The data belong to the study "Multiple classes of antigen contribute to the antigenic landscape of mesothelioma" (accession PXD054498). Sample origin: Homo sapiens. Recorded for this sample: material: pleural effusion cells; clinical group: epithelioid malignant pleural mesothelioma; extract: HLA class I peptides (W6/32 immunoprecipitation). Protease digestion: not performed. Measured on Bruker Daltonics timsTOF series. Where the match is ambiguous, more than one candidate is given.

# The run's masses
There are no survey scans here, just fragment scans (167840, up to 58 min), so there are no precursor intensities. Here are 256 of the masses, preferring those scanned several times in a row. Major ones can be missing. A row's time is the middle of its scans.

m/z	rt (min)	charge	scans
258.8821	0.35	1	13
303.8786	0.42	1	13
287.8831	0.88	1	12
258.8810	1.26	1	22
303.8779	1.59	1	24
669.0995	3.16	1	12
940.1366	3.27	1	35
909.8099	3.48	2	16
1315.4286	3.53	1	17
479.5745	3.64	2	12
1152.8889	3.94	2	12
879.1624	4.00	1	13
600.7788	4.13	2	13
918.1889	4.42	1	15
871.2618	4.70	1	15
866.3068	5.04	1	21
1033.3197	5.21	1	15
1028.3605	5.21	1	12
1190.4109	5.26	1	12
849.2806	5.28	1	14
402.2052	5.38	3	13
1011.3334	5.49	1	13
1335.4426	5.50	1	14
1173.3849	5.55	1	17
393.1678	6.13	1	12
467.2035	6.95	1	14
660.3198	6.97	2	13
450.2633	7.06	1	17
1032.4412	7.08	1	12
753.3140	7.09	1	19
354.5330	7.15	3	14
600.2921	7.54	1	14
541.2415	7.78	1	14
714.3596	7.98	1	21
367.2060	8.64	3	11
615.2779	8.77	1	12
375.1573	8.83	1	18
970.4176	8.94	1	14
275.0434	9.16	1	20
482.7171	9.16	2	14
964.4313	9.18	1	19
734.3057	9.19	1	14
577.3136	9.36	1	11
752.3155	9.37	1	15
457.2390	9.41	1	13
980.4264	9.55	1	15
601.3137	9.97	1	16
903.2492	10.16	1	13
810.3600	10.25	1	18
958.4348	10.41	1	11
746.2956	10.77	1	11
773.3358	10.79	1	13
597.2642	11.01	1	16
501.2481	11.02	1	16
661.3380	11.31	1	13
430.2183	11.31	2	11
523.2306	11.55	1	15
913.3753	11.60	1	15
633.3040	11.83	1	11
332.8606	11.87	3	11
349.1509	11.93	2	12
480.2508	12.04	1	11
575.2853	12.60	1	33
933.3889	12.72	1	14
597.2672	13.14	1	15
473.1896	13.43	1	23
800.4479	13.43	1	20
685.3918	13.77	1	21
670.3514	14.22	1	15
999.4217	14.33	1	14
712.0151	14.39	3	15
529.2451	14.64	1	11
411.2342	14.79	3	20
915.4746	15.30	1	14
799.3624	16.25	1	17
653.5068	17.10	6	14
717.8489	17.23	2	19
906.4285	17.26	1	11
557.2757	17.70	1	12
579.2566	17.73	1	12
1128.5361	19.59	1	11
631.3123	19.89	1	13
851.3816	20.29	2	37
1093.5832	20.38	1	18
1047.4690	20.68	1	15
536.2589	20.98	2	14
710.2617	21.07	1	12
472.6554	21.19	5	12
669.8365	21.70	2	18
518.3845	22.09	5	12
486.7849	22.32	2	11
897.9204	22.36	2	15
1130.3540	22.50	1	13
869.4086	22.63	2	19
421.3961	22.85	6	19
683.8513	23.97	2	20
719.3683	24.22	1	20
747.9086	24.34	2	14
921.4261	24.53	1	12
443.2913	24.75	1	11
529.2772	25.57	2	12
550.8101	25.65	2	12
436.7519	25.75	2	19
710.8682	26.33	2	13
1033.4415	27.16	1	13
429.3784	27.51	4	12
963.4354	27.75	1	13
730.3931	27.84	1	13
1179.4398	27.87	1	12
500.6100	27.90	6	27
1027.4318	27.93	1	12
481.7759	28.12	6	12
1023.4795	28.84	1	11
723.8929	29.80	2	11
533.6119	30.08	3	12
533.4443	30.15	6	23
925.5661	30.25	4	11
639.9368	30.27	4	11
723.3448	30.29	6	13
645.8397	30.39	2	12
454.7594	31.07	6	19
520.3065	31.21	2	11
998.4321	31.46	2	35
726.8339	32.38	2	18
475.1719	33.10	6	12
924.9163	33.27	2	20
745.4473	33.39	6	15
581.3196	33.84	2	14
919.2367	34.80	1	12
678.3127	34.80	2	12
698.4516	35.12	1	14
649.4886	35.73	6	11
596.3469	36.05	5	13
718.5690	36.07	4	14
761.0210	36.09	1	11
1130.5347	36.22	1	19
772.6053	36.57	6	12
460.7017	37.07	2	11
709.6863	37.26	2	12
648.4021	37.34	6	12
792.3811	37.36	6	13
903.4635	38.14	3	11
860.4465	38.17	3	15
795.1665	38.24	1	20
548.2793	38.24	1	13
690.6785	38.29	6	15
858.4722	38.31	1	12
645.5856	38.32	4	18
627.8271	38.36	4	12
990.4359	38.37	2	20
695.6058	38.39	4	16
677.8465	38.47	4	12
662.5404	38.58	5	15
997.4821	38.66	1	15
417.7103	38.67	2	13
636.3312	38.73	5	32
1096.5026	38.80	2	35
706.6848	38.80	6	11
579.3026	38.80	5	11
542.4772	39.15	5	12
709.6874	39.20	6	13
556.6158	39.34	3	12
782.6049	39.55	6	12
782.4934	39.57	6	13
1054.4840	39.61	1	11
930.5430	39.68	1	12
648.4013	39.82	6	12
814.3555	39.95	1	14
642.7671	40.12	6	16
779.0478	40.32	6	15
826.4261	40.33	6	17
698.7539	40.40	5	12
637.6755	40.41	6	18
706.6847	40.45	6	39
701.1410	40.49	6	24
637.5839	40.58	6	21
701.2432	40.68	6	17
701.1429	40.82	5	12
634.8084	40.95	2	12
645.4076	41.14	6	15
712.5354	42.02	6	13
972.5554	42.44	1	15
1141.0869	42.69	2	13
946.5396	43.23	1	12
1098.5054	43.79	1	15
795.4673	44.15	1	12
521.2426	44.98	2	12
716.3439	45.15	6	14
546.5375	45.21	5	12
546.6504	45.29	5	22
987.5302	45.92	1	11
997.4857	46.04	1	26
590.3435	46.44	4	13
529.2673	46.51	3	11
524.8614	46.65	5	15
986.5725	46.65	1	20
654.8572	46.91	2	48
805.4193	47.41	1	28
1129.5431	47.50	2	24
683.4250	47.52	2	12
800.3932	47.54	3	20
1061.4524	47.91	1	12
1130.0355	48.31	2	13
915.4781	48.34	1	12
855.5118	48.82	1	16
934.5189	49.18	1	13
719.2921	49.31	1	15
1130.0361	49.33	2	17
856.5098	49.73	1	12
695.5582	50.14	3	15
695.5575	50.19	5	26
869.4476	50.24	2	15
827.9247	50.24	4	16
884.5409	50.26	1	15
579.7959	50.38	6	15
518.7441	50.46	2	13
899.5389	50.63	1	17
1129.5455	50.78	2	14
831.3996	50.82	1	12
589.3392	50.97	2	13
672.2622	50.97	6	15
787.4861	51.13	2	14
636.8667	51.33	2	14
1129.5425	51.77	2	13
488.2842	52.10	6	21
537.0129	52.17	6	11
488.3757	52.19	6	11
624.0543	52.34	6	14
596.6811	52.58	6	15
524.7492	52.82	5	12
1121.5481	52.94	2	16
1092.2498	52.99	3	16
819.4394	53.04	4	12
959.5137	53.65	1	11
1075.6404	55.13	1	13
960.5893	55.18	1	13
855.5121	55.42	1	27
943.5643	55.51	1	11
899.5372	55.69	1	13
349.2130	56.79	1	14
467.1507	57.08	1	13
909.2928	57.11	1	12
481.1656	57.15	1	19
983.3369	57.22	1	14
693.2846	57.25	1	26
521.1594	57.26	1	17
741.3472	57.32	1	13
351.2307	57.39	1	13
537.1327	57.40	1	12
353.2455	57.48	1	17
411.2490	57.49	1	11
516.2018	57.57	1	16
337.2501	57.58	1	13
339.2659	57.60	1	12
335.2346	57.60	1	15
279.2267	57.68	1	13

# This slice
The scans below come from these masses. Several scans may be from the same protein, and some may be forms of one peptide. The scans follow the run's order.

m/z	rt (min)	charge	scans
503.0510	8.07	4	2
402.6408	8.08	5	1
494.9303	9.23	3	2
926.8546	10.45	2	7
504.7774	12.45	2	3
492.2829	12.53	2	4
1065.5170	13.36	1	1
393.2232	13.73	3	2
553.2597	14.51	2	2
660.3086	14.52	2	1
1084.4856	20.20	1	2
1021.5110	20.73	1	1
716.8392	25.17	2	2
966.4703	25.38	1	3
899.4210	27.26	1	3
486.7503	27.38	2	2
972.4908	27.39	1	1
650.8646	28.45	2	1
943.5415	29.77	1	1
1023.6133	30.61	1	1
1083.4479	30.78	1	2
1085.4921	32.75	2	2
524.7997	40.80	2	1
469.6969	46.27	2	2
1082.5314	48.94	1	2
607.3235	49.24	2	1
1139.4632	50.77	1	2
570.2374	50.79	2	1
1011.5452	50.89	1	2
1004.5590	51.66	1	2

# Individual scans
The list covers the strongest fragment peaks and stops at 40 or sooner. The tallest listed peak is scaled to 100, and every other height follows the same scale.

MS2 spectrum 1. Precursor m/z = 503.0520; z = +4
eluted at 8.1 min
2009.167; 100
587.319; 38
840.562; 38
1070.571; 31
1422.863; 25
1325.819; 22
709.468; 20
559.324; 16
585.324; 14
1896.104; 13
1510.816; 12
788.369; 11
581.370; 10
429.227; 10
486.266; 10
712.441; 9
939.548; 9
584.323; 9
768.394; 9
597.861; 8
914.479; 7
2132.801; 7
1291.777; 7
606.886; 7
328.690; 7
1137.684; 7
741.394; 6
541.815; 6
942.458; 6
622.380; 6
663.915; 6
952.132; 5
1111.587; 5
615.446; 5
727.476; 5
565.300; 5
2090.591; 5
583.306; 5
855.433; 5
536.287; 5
Labelled peaks: 615.446 y5, 840.562 y7, 1325.819 y13, 1422.863 y14, 622.380 y18(3+), 587.319 b6, 741.394 b8, 855.433 b10, 942.458 b11, 1070.571 b12, 585.324 b13(2+), 939.548 b19(2+), 559.324 a6, 914.479 a11, 2009.167 p, 581.370 internal PQKKV, 709.468 internal PQKKVK
Ranking:
  SGKRSAPGGGSKVPQKKVKL (prob. 99%)
Protein: Nucleophosmin (NPM1, P06748)

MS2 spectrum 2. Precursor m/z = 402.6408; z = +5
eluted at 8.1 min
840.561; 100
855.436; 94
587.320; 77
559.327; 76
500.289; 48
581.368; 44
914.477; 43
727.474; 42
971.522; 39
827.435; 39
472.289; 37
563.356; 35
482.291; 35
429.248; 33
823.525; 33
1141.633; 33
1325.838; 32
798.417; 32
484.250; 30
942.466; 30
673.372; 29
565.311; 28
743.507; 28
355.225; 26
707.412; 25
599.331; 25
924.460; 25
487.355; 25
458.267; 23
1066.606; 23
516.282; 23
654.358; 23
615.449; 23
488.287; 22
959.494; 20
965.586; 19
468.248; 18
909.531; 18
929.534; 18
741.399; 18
Same neutral mass as scan 1, at another charge and at about the same time. The peaks in common include scan 1's b6, b8, b10, b11, y5 and y7.
Labelled peaks: 487.355 y4, 615.449 y5, 743.507 y6, 840.561 y7, 429.248 b4, 516.282 b5, 587.320 b6, 741.399 b8, 798.417 b9, 855.436 b10, 942.466 b11, 823.525 y7-NH3, 924.460 b11-H2O, 488.287 a5, 559.327 a6, 827.435 a10, 914.477 a11, 484.250 internal PGGGSK, 581.368 internal PQKKV
Ranking:
  SGKRSAPGGGSKVPQKKVKL (prob. 99%)
Protein: Nucleophosmin (NPM1, P06748)

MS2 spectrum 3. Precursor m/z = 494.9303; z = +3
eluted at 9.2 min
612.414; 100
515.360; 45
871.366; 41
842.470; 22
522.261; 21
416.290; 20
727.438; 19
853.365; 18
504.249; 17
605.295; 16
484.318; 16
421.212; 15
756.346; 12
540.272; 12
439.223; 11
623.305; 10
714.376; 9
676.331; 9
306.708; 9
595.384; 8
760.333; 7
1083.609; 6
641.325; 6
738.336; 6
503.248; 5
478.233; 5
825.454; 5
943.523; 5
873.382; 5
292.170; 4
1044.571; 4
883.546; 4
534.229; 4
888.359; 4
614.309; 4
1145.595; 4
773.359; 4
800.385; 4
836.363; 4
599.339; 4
Labelled peaks: 416.290 y3, 515.360 y4, 612.414 y5, 306.708 y5(2+), 727.438 y6, 842.470 y7, 943.523 y8, 1044.571 y9, 1145.595 y10, 439.223 b4, 540.272 b5, 641.325 b6, 756.346 b7, 871.366 b8, 534.229 b10(2+), 595.384 y5-NH3, 825.454 y7-NH3, 614.309 y11-NH3(2+), 421.212 b4-H2O, 522.261 b5-H2O, 623.305 b6-H2O, 738.336 b7-H2O, 853.365 b8-H2O
Ranking:
  HTVTTTDDPVIRK (prob. 99%)
Protein: Eukaryotic translation initiation factor 3 subunit D (EIF3D, O15371)

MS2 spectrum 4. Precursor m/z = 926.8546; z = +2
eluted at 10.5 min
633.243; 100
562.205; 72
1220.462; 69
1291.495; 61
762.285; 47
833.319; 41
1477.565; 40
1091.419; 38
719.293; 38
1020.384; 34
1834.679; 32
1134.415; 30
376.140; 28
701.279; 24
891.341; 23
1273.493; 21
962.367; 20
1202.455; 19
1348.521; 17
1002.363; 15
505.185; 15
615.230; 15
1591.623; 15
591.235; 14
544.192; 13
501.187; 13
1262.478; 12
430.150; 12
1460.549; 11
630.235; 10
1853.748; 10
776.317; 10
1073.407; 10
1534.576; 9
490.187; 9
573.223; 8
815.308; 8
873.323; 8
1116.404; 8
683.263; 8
Labelled peaks: 376.140 y4, 505.185 y5, 562.205 y6, 633.243 y7, 762.285 y8, 833.319 y9, 962.367 y10, 1134.415 y12, 1262.478 y13, 490.187 b4, 591.235 b5, 719.293 b6, 776.317 b7, 891.341 b8, 1020.384 b9, 1091.419 b10, 1220.462 b11, 1291.495 b12, 1348.521 b13, 1477.565 b14, 1534.576 b15, 1591.623 b16, 544.192 y6-H2O, 615.230 y7-H2O, 815.308 y9-H2O, 1116.404 y12-H2O, 573.223 b5-H2O, 701.279 b6-H2O, 873.323 b8-H2O, 1002.363 b9-H2O, 1073.407 b10-H2O, 1202.455 b11-H2O, 1273.493 b12-H2O, 1460.549 b14-NH3, 430.150 internal QGDE
Ranking:
  WTSDTQGDEAEAGEGGEN (prob. 95%)
Protein: 14-3-3 protein zeta/delta (YWHAZ, P63104)

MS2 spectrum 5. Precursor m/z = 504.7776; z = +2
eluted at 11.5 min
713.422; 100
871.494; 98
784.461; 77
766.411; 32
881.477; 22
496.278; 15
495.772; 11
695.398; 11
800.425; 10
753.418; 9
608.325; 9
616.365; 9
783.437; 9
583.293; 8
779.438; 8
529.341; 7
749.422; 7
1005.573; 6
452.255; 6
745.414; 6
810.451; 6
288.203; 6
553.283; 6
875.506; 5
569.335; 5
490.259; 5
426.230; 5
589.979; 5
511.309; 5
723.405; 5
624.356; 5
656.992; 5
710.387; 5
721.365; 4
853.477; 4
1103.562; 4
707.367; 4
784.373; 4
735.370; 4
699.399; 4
Labelled peaks: 288.203 y2, 616.365 y5, 713.422 y6, 784.461 y7, 871.494 y8, 721.365 b7, 695.398 y6-H2O, 853.477 y8-H2O, 495.772 p-H2O(2+), 496.278 p-NH3(2+), 426.230 internal PLTN
Ranking:
  HSAPLTNIR (prob. 99%)
Protein: WD repeat-containing protein 36 (WDR36, Q8NI36)

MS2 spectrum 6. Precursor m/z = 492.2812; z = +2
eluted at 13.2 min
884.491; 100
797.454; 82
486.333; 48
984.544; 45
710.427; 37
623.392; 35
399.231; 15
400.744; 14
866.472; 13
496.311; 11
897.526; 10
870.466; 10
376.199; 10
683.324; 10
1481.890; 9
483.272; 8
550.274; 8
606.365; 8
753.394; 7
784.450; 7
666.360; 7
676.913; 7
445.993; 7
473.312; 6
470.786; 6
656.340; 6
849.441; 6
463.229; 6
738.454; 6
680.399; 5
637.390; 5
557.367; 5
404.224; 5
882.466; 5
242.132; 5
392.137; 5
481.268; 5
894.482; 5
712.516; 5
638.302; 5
Labelled peaks: 486.333 y4, 623.392 y5, 710.427 y6, 797.454 y7, 399.231 y7(2+), 884.491 y8, 753.394 b7, 606.365 y5-NH3, 866.472 y8-H2O, 483.272 p-H2O(2+)
Ranking:
  VSSSHVRVL (prob. 99%)
Protein: CDP-diacylglycerol--glycerol-3-phosphate 3-phosphatidyltransferase, mitochondrial (PGS1, Q32NB8)

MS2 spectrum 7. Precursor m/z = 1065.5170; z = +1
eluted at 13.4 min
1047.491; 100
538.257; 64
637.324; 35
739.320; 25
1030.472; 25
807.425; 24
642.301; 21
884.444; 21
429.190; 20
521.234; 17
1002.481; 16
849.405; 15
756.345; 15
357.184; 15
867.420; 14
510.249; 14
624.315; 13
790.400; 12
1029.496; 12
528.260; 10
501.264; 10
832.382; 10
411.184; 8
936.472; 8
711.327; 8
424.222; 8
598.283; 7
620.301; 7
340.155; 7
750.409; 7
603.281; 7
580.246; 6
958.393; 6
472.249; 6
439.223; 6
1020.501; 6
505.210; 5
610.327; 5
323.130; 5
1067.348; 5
Labelled peaks: 424.222 y3, 538.257 y4, 637.324 y5, 750.409 y6, 807.425 y7, 936.472 y8, 429.190 b4, 528.260 b5, 642.301 b6, 756.345 b7, 884.444 b8, 521.234 y4-NH3, 620.301 y5-NH3, 790.400 y7-NH3, 411.184 b4-H2O, 510.249 b5-H2O, 739.320 b7-NH3, 867.420 b8-NH3, 1047.491 p-H2O, 357.184 internal NNK
Ranking:
  EEGLVNNKY (prob. 99%)
Protein: WD repeat-containing protein 36 (WDR36, Q8NI36)

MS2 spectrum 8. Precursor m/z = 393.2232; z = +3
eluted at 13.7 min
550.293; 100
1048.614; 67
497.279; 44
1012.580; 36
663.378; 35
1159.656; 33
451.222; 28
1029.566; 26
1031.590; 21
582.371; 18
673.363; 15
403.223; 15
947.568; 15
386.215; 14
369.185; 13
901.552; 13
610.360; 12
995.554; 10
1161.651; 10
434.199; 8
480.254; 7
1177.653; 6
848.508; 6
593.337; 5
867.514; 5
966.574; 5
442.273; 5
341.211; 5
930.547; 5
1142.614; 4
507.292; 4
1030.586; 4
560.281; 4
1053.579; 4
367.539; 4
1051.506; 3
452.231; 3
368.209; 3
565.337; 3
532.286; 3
Labelled peaks: 451.222 y3, 550.293 y4, 663.378 y5, 947.568 y7, 1048.614 y8, 442.273 b7(2+), 1012.580 b8, 434.199 y3-NH3, 532.286 y4-H2O, 930.547 y7-NH3, 1031.590 y8-NH3, 369.185 b3-H2O, 497.279 b4-H2O, 610.360 b5-H2O, 995.554 b8-NH3, 1177.653 p, 452.231 y3 13C
Ranking:
  ETRKIVREF (prob. 99%)
Protein: WD repeat-containing protein 36 (WDR36, Q8NI36)

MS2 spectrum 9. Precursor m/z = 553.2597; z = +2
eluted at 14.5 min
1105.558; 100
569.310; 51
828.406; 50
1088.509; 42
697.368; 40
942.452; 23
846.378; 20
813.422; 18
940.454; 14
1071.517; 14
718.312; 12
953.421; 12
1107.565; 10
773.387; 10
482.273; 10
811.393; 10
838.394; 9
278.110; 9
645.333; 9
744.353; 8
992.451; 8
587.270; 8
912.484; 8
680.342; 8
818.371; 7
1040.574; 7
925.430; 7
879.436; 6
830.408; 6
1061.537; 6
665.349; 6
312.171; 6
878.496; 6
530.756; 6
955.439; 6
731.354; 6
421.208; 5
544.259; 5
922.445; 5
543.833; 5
Labelled peaks: 312.171 y2, 482.273 y4, 569.310 y5, 697.368 y6, 828.406 y7, 942.452 y8, 278.110 b2, 680.342 y6-NH3, 811.393 y7-NH3, 925.430 y8-NH3, 544.259 p-H2O(2+)
Ranking:
  YNMQSGIHR (prob. 99%)
Protein: WD repeat-containing protein 36 (WDR36, Q8NI36)

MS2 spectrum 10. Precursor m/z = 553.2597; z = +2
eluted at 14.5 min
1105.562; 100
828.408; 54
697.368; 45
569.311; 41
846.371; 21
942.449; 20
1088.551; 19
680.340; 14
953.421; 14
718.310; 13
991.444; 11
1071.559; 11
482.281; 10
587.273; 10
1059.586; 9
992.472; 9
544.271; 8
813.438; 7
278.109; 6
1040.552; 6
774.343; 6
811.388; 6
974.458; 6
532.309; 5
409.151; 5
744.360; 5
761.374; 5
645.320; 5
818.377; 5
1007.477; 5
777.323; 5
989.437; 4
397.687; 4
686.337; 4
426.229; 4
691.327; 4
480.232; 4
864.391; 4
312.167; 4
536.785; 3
Same precursor as scan 9 and at about the same time. Recurring here: that scan's b2, y4, y5, y6, y7 and y8.
Labelled peaks: 482.281 y4, 569.311 y5, 697.368 y6, 828.408 y7, 942.449 y8, 278.109 b2, 409.151 b3, 680.340 y6-NH3, 811.388 y7-NH3, 777.323 b7-NH3
Ranking:
  YNMQSGIHR (prob. 99%)
Protein: WD repeat-containing protein 36 (WDR36, Q8NI36)

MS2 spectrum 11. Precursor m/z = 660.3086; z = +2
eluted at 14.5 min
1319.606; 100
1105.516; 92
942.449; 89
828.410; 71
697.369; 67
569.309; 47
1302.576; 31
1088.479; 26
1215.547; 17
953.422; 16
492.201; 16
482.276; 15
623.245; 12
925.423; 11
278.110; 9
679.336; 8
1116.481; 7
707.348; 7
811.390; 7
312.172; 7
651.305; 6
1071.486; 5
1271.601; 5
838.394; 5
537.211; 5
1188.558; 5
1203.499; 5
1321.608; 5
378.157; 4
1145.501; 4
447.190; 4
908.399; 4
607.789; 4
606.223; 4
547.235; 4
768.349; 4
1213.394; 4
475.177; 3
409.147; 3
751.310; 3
Against scan 9, the neutral mass is about 214.10 Da heavier. The peaks in common include that scan's y2, y4, y5, y6, y7 and y8. Moved by the same mass: scan 9's b2 to 492.201 (b4 here).
Labelled peaks: 312.172 y2, 482.276 y4, 569.309 y5, 697.369 y6, 828.410 y7, 942.449 y8, 1105.516 y9, 378.157 b3, 492.201 b4, 623.245 b5, 751.310 b6, 1145.501 b10, 811.390 y7-NH3, 925.423 y8-NH3, 1088.479 y9-NH3, 475.177 b4-NH3, 606.223 b5-NH3, 651.305 p-H2O(2+), 1319.606 p, 278.110 internal YN, 409.147 internal YNM, 537.211 internal YNMQ
Ranking:
  DVYNMQSGIHR (prob. 99%)
Protein: WD repeat-containing protein 36 (WDR36, Q8NI36)

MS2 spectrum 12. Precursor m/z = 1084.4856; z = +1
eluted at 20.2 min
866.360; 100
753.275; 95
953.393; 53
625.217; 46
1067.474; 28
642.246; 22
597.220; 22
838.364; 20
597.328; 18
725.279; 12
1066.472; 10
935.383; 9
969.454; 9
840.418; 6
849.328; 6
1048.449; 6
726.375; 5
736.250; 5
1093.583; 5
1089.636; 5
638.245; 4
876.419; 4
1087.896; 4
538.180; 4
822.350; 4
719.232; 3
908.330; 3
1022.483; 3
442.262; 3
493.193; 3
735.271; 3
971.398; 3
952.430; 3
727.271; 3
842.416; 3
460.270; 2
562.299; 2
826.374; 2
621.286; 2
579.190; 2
Labelled peaks: 460.270 y4, 597.328 y5, 726.375 y6, 840.418 y7, 969.454 y8, 625.217 b5, 753.275 b6, 866.360 b7, 953.393 b8, 442.262 y4-H2O, 952.430 y8-NH3, 735.271 b6-H2O, 736.250 b6-NH3, 849.328 b7-NH3, 935.383 b8-H2O, 597.220 a5, 725.279 a6, 838.364 a7, 1066.472 p-H2O, 1067.474 p-NH3
Ranking:
  DENEHQLSL (prob. 99%)
Protein: Nucleophosmin (NPM1, P06748)

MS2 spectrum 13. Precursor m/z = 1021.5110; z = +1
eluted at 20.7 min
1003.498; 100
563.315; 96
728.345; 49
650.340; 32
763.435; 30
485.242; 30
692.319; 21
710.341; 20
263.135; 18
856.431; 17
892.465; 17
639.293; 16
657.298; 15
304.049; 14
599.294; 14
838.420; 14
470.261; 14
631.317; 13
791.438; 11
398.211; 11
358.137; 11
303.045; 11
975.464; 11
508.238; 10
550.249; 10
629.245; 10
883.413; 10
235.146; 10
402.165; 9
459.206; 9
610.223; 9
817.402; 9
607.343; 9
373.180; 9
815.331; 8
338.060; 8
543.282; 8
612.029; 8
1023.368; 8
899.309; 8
Labelled peaks: 563.315 y5, 650.340 y6, 763.435 y7, 892.465 y8, 459.206 b4, 657.298 b6, 728.345 b7, 856.431 b8, 639.293 b6-H2O, 710.341 b7-H2O, 838.420 b8-H2O, 1003.498 p-H2O
Ranking:
  EELSPTAKF (prob. 99%)
Protein: Krueppel-like factor 6 (KLF6, Q99612)

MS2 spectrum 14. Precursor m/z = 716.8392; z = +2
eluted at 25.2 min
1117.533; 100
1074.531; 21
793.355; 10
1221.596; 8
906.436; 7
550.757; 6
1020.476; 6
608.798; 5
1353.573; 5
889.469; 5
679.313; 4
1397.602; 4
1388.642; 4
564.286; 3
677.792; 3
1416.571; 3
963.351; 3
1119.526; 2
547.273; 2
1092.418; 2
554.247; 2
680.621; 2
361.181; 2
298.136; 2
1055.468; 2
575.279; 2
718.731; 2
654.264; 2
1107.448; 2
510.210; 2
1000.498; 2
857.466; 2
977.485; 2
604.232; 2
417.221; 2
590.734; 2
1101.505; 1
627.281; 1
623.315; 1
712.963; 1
Labelled peaks: 417.221 y3, 564.286 y4, 679.313 y5, 793.355 y6, 906.436 y7, 1020.476 y8, 1117.533 y9, 608.798 y10(2+), 550.757 y9-NH3(2+), 298.136 b3-H2O, 554.247 internal PNLND
Ranking:
  ESVPNLNDFNQR (prob. 99%)
Protein: Protein NPAT (NPAT, Q14207)

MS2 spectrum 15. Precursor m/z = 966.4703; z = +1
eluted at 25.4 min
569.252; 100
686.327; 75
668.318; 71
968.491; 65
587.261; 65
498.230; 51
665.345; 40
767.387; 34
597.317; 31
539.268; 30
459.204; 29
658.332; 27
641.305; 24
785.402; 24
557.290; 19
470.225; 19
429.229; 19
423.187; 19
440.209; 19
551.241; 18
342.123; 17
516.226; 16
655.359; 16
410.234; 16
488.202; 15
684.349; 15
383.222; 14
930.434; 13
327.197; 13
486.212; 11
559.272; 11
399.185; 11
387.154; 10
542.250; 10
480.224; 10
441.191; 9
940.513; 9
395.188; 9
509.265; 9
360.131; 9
Labelled peaks: 360.131 b3, 459.204 b4, 516.226 b5, 587.261 b6, 686.327 b7, 785.402 b8, 441.191 b4-H2O, 569.252 b6-H2O, 668.318 b7-H2O, 767.387 b8-H2O, 559.272 a6, 658.332 a7, 327.197 internal VGAV
Ranking:
  EETVGAVVY (prob. 99%)
Protein: Protein NPAT (NPAT, Q14207)

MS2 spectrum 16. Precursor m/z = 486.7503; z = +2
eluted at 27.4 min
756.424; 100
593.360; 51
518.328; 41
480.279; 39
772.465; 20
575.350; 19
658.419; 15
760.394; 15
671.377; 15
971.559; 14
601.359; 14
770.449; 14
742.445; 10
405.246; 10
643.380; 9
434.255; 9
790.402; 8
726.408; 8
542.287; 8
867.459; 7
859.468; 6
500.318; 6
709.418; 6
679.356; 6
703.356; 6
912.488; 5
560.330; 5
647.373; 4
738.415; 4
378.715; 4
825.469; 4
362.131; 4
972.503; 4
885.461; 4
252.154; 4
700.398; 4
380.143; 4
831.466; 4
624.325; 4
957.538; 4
Labelled peaks: 480.279 y4, 593.360 y5, 756.424 y6, 378.715 y6(2+), 885.461 y7, 380.143 b3, 867.459 y7-H2O, 362.131 b3-H2O, 972.503 p, 405.246 internal YLK, 518.328 internal YLKL
Ranking:
  SEYLKLGY (prob. 99%)
Protein: Eukaryotic translation initiation factor 3 subunit D (EIF3D, O15371)

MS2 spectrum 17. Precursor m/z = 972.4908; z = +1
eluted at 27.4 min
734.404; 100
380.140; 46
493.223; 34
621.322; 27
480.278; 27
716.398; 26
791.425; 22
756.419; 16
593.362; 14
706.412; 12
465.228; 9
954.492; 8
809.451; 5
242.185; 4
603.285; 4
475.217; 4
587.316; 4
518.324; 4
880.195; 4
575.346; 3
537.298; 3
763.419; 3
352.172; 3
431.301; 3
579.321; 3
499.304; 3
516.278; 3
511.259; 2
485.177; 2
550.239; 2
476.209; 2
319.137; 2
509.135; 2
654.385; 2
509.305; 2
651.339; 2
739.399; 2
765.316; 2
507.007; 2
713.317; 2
The same neutral mass as scan 16, in a different charge state and at about the same time. Recurring here: scan 16's b3, y4, y5 and y6.
Labelled peaks: 480.278 y4, 593.362 y5, 756.419 y6, 380.140 b3, 493.223 b4, 621.322 b5, 734.404 b6, 791.425 b7, 739.399 y6-NH3, 475.217 b4-H2O, 716.398 b6-H2O, 465.228 a4, 706.412 a6, 763.419 a7, 954.492 p-H2O, 242.185 internal LK, 518.324 internal YLKL
Ranking:
  SEYLKLGY (prob. 99%)
Protein: Eukaryotic translation initiation factor 3 subunit D (EIF3D, O15371)

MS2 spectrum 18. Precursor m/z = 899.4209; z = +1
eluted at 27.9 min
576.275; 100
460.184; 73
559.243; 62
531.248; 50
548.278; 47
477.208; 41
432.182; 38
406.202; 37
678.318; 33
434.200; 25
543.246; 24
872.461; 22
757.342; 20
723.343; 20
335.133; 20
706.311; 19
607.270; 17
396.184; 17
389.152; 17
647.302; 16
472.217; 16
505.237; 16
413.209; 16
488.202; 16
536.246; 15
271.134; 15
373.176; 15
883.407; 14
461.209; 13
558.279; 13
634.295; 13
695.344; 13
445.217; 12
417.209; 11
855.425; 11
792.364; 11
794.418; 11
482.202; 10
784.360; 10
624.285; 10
Labelled peaks: 757.342 y7, 477.208 b5, 576.275 b6, 723.343 b7, 460.184 b5-NH3, 558.279 b6-H2O, 559.243 b6-NH3, 706.311 b7-NH3, 792.364 b8-H2O, 548.278 a6, 695.344 a7, 335.133 internal YGN, 434.200 internal YGNV
Ranking:
  AAYGNVFSA (prob. 95%)
Protein: WD repeat-containing protein 36 (WDR36, Q8NI36)

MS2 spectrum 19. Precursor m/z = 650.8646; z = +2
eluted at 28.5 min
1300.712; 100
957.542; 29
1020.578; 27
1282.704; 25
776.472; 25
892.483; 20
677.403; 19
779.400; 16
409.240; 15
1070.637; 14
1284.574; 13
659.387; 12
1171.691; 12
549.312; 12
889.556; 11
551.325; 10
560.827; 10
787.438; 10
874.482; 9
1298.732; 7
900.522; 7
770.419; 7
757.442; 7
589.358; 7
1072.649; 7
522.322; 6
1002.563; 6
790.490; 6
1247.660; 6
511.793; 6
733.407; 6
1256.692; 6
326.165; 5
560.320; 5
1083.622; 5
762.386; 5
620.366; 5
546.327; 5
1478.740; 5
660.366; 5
Labelled peaks: 409.240 y3, 522.322 y4, 659.387 y5, 787.438 y6, 900.522 y7, 957.542 y8, 1070.637 y9, 1171.691 y10, 779.400 b7, 892.483 b8, 1020.578 b9, 560.320 b10(2+), 770.419 y6-NH3, 326.165 b3-H2O, 762.386 b7-NH3, 874.482 b8-H2O, 1002.563 b9-H2O, 551.325 b10-H2O(2+), 1300.712 p
Ranking:
  ETIGLQHIKVY (prob. 99%)
Protein: CDP-diacylglycerol--glycerol-3-phosphate 3-phosphatidyltransferase, mitochondrial (PGS1, Q32NB8)

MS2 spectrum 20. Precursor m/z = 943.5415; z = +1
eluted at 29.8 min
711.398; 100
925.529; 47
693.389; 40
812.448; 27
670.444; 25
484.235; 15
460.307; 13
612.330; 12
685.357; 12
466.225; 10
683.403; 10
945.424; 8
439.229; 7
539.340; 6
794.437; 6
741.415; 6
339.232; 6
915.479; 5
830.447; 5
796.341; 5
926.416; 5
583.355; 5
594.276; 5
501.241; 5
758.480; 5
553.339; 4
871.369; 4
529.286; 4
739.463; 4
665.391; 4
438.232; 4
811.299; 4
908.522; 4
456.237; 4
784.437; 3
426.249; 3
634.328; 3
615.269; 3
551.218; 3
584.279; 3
Labelled peaks: 460.307 y4, 670.444 y6, 484.235 b5, 612.330 b6, 711.398 b7, 812.448 b8, 739.463 y7-H2O, 466.225 b5-H2O, 693.389 b7-H2O, 794.437 b8-H2O, 456.237 a5, 683.403 a7, 925.529 p-H2O, 339.232 internal PIK
Ranking:
  EGSPIKVTL (prob. 99%)
Protein: Nucleophosmin (NPM1, P06748)

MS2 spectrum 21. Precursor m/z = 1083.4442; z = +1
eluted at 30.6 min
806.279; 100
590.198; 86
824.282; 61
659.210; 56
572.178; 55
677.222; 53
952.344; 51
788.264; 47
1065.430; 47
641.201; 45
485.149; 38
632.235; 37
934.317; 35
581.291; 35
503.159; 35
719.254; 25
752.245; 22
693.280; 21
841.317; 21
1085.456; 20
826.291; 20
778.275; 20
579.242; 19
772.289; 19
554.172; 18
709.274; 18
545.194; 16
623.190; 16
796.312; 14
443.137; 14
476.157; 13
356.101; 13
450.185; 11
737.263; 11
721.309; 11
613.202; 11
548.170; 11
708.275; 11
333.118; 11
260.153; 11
Labelled peaks: 260.153 y2, 581.291 y5, 503.159 b4, 590.198 b5, 677.222 b6, 824.282 b7, 952.344 b8, 485.149 b4-H2O, 572.178 b5-H2O, 659.210 b6-H2O, 806.279 b7-H2O, 934.317 b8-H2O, 1065.430 p-H2O
Ranking:
  EEDESSFQL (prob. 99%)
Protein: Eukaryotic translation initiation factor 3 subunit D (EIF3D, O15371)

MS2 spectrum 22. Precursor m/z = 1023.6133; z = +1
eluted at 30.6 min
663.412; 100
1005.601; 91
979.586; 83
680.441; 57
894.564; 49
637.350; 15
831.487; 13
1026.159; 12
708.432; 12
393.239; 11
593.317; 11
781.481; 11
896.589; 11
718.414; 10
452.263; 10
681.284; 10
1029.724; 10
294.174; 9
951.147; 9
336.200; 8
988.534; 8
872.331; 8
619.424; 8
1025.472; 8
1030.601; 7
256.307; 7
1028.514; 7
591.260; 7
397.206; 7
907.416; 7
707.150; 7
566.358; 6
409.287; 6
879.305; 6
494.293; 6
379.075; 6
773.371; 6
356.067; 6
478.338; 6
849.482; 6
Labelled peaks: 680.441 y6, 781.481 y7, 894.564 y8, 637.350 b6, 849.482 b8, 566.358 y5-NH3, 663.412 y6-NH3, 718.414 b7-H2O, 831.487 b8-H2O, 1005.601 p-H2O, 294.174 internal PPV, 393.239 internal PPVV
Ranking:
  EITPPVVLR (prob. 99%)
Protein: Nucleophosmin (NPM1, P06748)

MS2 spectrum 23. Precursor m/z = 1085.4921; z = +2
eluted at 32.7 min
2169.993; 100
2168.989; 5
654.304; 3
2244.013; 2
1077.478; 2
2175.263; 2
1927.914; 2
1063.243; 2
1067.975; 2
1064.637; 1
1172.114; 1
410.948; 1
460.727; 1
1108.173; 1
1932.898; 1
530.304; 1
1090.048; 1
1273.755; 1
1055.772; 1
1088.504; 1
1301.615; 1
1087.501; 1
Labelled peaks: none made
Ranking: no confident match

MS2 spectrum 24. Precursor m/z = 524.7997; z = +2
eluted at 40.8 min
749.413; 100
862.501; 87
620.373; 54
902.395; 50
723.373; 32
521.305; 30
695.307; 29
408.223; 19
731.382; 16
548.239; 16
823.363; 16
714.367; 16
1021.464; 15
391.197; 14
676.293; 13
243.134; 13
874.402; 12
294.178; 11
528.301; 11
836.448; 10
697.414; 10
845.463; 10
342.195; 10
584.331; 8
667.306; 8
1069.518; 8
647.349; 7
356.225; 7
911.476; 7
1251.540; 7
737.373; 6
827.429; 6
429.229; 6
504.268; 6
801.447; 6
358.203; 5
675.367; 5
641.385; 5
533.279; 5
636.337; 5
Labelled peaks: 294.178 y2, 408.223 y3, 521.305 y4, 620.373 y5, 749.413 y6, 862.501 y7, 429.229 b4, 528.301 b5, 641.385 b6, 391.197 y3-NH3, 845.463 y7-NH3, 243.134 internal IE, 342.195 internal VIE, 356.225 internal INK
Ranking:
  SVIEVINKF (prob. 99%)
Protein: Inactive phospholipase C-like protein 1 (PLCL1, Q15111)

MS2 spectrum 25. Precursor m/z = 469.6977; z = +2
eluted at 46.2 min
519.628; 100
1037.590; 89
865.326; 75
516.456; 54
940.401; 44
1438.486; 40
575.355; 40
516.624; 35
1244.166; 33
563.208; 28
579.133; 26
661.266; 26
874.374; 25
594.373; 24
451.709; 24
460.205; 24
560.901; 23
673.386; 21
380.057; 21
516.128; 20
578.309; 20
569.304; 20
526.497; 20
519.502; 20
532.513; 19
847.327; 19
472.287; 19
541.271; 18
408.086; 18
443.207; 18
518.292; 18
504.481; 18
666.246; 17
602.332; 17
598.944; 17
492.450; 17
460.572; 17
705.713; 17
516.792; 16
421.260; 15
Labelled peaks: none made
Ranking: none found

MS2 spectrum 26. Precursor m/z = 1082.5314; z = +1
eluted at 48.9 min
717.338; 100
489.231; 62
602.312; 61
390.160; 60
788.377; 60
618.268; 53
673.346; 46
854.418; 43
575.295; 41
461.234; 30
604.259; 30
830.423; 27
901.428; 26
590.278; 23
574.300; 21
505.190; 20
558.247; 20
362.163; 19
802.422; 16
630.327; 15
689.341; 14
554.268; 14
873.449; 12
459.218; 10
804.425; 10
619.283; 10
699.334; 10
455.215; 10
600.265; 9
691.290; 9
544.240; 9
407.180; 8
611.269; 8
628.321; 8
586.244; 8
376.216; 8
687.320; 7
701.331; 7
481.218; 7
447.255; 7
Labelled peaks: 628.321 y5, 854.418 y7, 455.215 b4, 618.268 b5, 717.338 b6, 830.423 b7, 447.255 y4-H2O, 600.265 b5-H2O, 699.334 b6-H2O, 590.278 a5, 689.341 a6, 802.422 a7, 376.216 internal YVL, 390.160 internal PEY, 489.231 internal PEYV, 602.312 internal PEYVL, 673.346 internal PEYVLA
Ranking:
  DIPEYVLAY (prob. 95%)
  DLIM(+15.99)LDIYA (prob. 5%)
Protein: Cleavage stimulation factor subunit 3 (CSTF3, Q12996)

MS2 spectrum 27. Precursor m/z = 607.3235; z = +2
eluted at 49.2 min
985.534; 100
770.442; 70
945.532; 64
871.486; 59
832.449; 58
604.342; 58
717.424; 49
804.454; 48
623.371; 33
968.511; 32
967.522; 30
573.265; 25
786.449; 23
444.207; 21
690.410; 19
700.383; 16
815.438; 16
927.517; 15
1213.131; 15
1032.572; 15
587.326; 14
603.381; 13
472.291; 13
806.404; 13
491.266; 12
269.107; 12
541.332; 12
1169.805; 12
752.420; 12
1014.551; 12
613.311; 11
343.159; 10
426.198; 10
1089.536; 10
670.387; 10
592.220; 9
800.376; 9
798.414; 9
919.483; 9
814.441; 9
Labelled peaks: 269.107 y2, 623.371 y5, 770.442 y6, 871.486 y7, 985.534 y8, 343.159 b3, 444.207 b4, 832.449 b7, 945.532 b8, 1032.572 b9, 752.420 y6-H2O, 967.522 y8-H2O, 968.511 y8-NH3, 426.198 b4-H2O, 573.265 b5-H2O, 814.441 b7-H2O, 927.517 b8-H2O, 1014.551 b9-H2O, 804.454 a7
Ranking:
  DINTFKLLSY (prob. 99%)
Protein: MICOS complex subunit MIC60 (IMMT, Q16891)

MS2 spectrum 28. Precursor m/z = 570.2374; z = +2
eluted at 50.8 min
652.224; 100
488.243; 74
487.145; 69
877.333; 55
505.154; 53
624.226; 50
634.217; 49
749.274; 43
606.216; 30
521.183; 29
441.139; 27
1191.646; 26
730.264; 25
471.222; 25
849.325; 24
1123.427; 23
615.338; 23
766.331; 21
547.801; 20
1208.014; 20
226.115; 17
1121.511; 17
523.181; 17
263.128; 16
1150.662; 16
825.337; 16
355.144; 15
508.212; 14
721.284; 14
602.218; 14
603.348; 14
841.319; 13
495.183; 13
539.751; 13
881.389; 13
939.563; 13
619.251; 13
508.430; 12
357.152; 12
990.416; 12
Labelled peaks: 881.389 y7, 505.154 b4, 652.224 b5, 749.274 b6, 877.333 b7, 990.416 b8, 471.222 y4-NH3, 487.145 b4-H2O, 634.217 b5-H2O, 624.226 a5, 721.284 a6, 226.115 internal PQ, 523.181 internal EMDF
Ranking:
  EEMDFPQLM (prob. 99%)
Protein: Eukaryotic translation initiation factor 3 subunit D (EIF3D, O15371)

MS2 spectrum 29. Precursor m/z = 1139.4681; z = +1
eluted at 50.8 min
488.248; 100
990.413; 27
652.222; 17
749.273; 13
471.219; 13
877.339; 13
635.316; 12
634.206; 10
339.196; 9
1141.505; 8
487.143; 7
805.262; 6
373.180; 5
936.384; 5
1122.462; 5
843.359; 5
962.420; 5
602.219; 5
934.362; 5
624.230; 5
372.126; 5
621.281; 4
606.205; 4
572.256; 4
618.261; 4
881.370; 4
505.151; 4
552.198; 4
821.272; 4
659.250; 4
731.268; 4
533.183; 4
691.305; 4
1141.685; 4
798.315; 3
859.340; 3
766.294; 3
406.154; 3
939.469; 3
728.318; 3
Same neutral mass as scan 28, at another charge and at about the same time. The peaks in common include that scan's b4, b5, b6 and b8.
Labelled peaks: 488.248 y4, 635.316 y5, 505.151 b4, 652.222 b5, 749.273 b6, 990.413 b8, 373.180 y3-H2O, 471.219 y4-NH3, 487.143 b4-H2O, 634.206 b5-H2O, 731.268 b6-H2O, 624.230 a5, 962.420 a8, 339.196 internal PQL
Ranking:
  EEMDFPQLM (prob. 99%)
Protein: Eukaryotic translation initiation factor 3 subunit D (EIF3D, O15371)

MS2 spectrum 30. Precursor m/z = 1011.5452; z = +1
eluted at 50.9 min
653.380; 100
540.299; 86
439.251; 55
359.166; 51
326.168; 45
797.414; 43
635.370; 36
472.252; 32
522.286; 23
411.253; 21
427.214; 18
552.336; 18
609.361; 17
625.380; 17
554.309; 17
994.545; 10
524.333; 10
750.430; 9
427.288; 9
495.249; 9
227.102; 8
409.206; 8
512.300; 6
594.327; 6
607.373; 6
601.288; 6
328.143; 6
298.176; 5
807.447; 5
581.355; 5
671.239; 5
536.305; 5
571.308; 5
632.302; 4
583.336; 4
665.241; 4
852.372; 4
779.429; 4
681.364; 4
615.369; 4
Labelled peaks: 359.166 y3, 472.252 y4, 571.308 y5, 797.414 y7, 540.299 b5, 653.380 b6, 750.430 b7, 807.447 b8, 522.286 b5-H2O, 635.370 b6-H2O, 512.300 a5, 625.380 a6, 227.102 internal PE, 326.168 internal PEV, 328.143 internal TPE, 427.214 internal TPEV, 439.251 internal PEVL, 536.305 internal PEVLP
Ranking:
  ITPEVLPGW (prob. 99%)
Protein: MICOS complex subunit MIC60 (IMMT, Q16891)

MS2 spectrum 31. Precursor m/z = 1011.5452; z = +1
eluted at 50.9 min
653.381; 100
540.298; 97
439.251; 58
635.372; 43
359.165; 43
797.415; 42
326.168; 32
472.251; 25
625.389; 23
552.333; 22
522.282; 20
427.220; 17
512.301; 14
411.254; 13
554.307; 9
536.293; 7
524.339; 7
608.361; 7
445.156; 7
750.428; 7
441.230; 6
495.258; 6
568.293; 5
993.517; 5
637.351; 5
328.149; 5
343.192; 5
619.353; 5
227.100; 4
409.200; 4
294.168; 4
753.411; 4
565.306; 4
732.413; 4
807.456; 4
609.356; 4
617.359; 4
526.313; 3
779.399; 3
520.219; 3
Same precursor as scan 30 and at about the same time. Shared peaks include that scan's b5, b6, b7, b8, y3, y4 and y7.
Labelled peaks: 359.165 y3, 472.251 y4, 797.415 y7, 441.230 b4, 540.298 b5, 653.381 b6, 750.428 b7, 807.456 b8, 779.399 y7-H2O, 522.282 b5-H2O, 635.372 b6-H2O, 732.413 b7-H2O, 512.301 a5, 625.389 a6, 227.100 internal PE, 326.168 internal PEV, 328.149 internal TPE, 427.220 internal TPEV, 439.251 internal PEVL
Ranking:
  ITPEVLPGW (prob. 99%)
Protein: MICOS complex subunit MIC60 (IMMT, Q16891)

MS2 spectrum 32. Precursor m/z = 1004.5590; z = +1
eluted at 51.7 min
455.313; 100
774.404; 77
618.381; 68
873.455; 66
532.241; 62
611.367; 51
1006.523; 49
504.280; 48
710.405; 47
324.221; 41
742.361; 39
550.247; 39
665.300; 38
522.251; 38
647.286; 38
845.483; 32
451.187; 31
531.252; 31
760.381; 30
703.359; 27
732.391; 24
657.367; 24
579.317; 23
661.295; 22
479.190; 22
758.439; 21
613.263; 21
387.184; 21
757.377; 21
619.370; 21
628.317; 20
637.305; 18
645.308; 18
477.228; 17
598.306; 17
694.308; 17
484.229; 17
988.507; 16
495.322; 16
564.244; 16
Labelled peaks: 455.313 y4, 618.381 y5, 387.184 b4, 550.247 b5, 760.381 b7, 873.455 b8, 532.241 b5-H2O, 742.361 b7-H2O, 522.251 a5, 732.391 a7, 324.221 internal PLI
Ranking:
  VASEYPLIL (prob. 99%)
Protein: Inactive phospholipase C-like protein 1 (PLCL1, Q15111)

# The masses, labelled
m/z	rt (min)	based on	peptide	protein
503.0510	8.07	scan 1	SGKRSAPGGGSKVPQKKVKL	NPM1
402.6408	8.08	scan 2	SGKRSAPGGGSKVPQKKVKL	NPM1
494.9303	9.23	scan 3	HTVTTTDDPVIRK	EIF3D
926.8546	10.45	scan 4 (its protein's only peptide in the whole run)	WTSDTQGDEAEAGEGGEN	YWHAZ (rests on one peptide)
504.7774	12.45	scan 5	HSAPLTNIR	WDR36
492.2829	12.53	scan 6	VSSSHVRVL	PGS1
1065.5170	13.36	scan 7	EEGLVNNKY	WDR36
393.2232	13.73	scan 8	ETRKIVREF	WDR36
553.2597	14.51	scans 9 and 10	YNMQSGIHR	WDR36
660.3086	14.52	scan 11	DVYNMQSGIHR	WDR36
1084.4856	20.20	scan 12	DENEHQLSL	NPM1
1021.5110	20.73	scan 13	EELSPTAKF	KLF6
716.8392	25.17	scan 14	ESVPNLNDFNQR	NPAT
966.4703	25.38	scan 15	EETVGAVVY	NPAT
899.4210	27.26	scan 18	AAYGNVFSA	WDR36
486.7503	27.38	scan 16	SEYLKLGY	EIF3D
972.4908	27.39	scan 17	SEYLKLGY	EIF3D
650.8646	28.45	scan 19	ETIGLQHIKVY	PGS1
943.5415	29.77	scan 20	EGSPIKVTL	NPM1
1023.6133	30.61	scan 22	EITPPVVLR	NPM1
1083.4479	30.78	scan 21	EEDESSFQL	EIF3D
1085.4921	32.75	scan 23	not assigned	-
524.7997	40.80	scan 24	SVIEVINKF	PLCL1
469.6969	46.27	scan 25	not assigned	-
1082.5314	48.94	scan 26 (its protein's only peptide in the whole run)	DIPEYVLAY	CSTF3 (rests on one peptide)
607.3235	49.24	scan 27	DINTFKLLSY	IMMT
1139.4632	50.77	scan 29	EEMDFPQLM	EIF3D
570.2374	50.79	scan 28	EEMDFPQLM	EIF3D
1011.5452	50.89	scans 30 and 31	ITPEVLPGW	IMMT
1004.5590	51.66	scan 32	VASEYPLIL	PLCL1

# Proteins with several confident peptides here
- Scans 1, 2, 12, 20 and 22: 4 peptides of Nucleophosmin (NPM1, P06748). These scans cover residues 36-44, 68-76, 93-101 and 139-158 of its 294 residues.
- Scans 3, 16, 17, 21, 28 and 29: 4 peptides of Eukaryotic translation initiation factor 3 subunit D (EIF3D, O15371). These scans cover residues 74-82, 172-180, 225-237 and 444-451 of its 548 residues.
- Scans 5, 7, 8, 9, 10, 11 and 18: 6 peptides of WD repeat-containing protein 36 (WDR36, Q8NI36). These scans cover residues 83-91, 322-330, 463-473, 554-562 and 776-784 of its 895 residues.
- Scans 6 and 19: 2 peptides of CDP-diacylglycerol--glycerol-3-phosphate 3-phosphatidyltransferase, mitochondrial (PGS1, Q32NB8). These scans cover residues 92-100 and 214-224 of its 556 residues.
- Scans 14 and 15: 2 peptides of Protein NPAT (NPAT, Q14207). These scans cover residues 445-456 and 793-801 of its 1427 residues.
- Scans 24 and 32: 2 peptides of Inactive phospholipase C-like protein 1 (PLCL1, Q15111). These scans cover residues 470-478 and 481-489 of its 1095 residues.
- Scans 27, 30 and 31: 2 peptides of MICOS complex subunit MIC60 (IMMT, Q16891). These scans cover residues 376-384 and 684-693 of its 758 residues.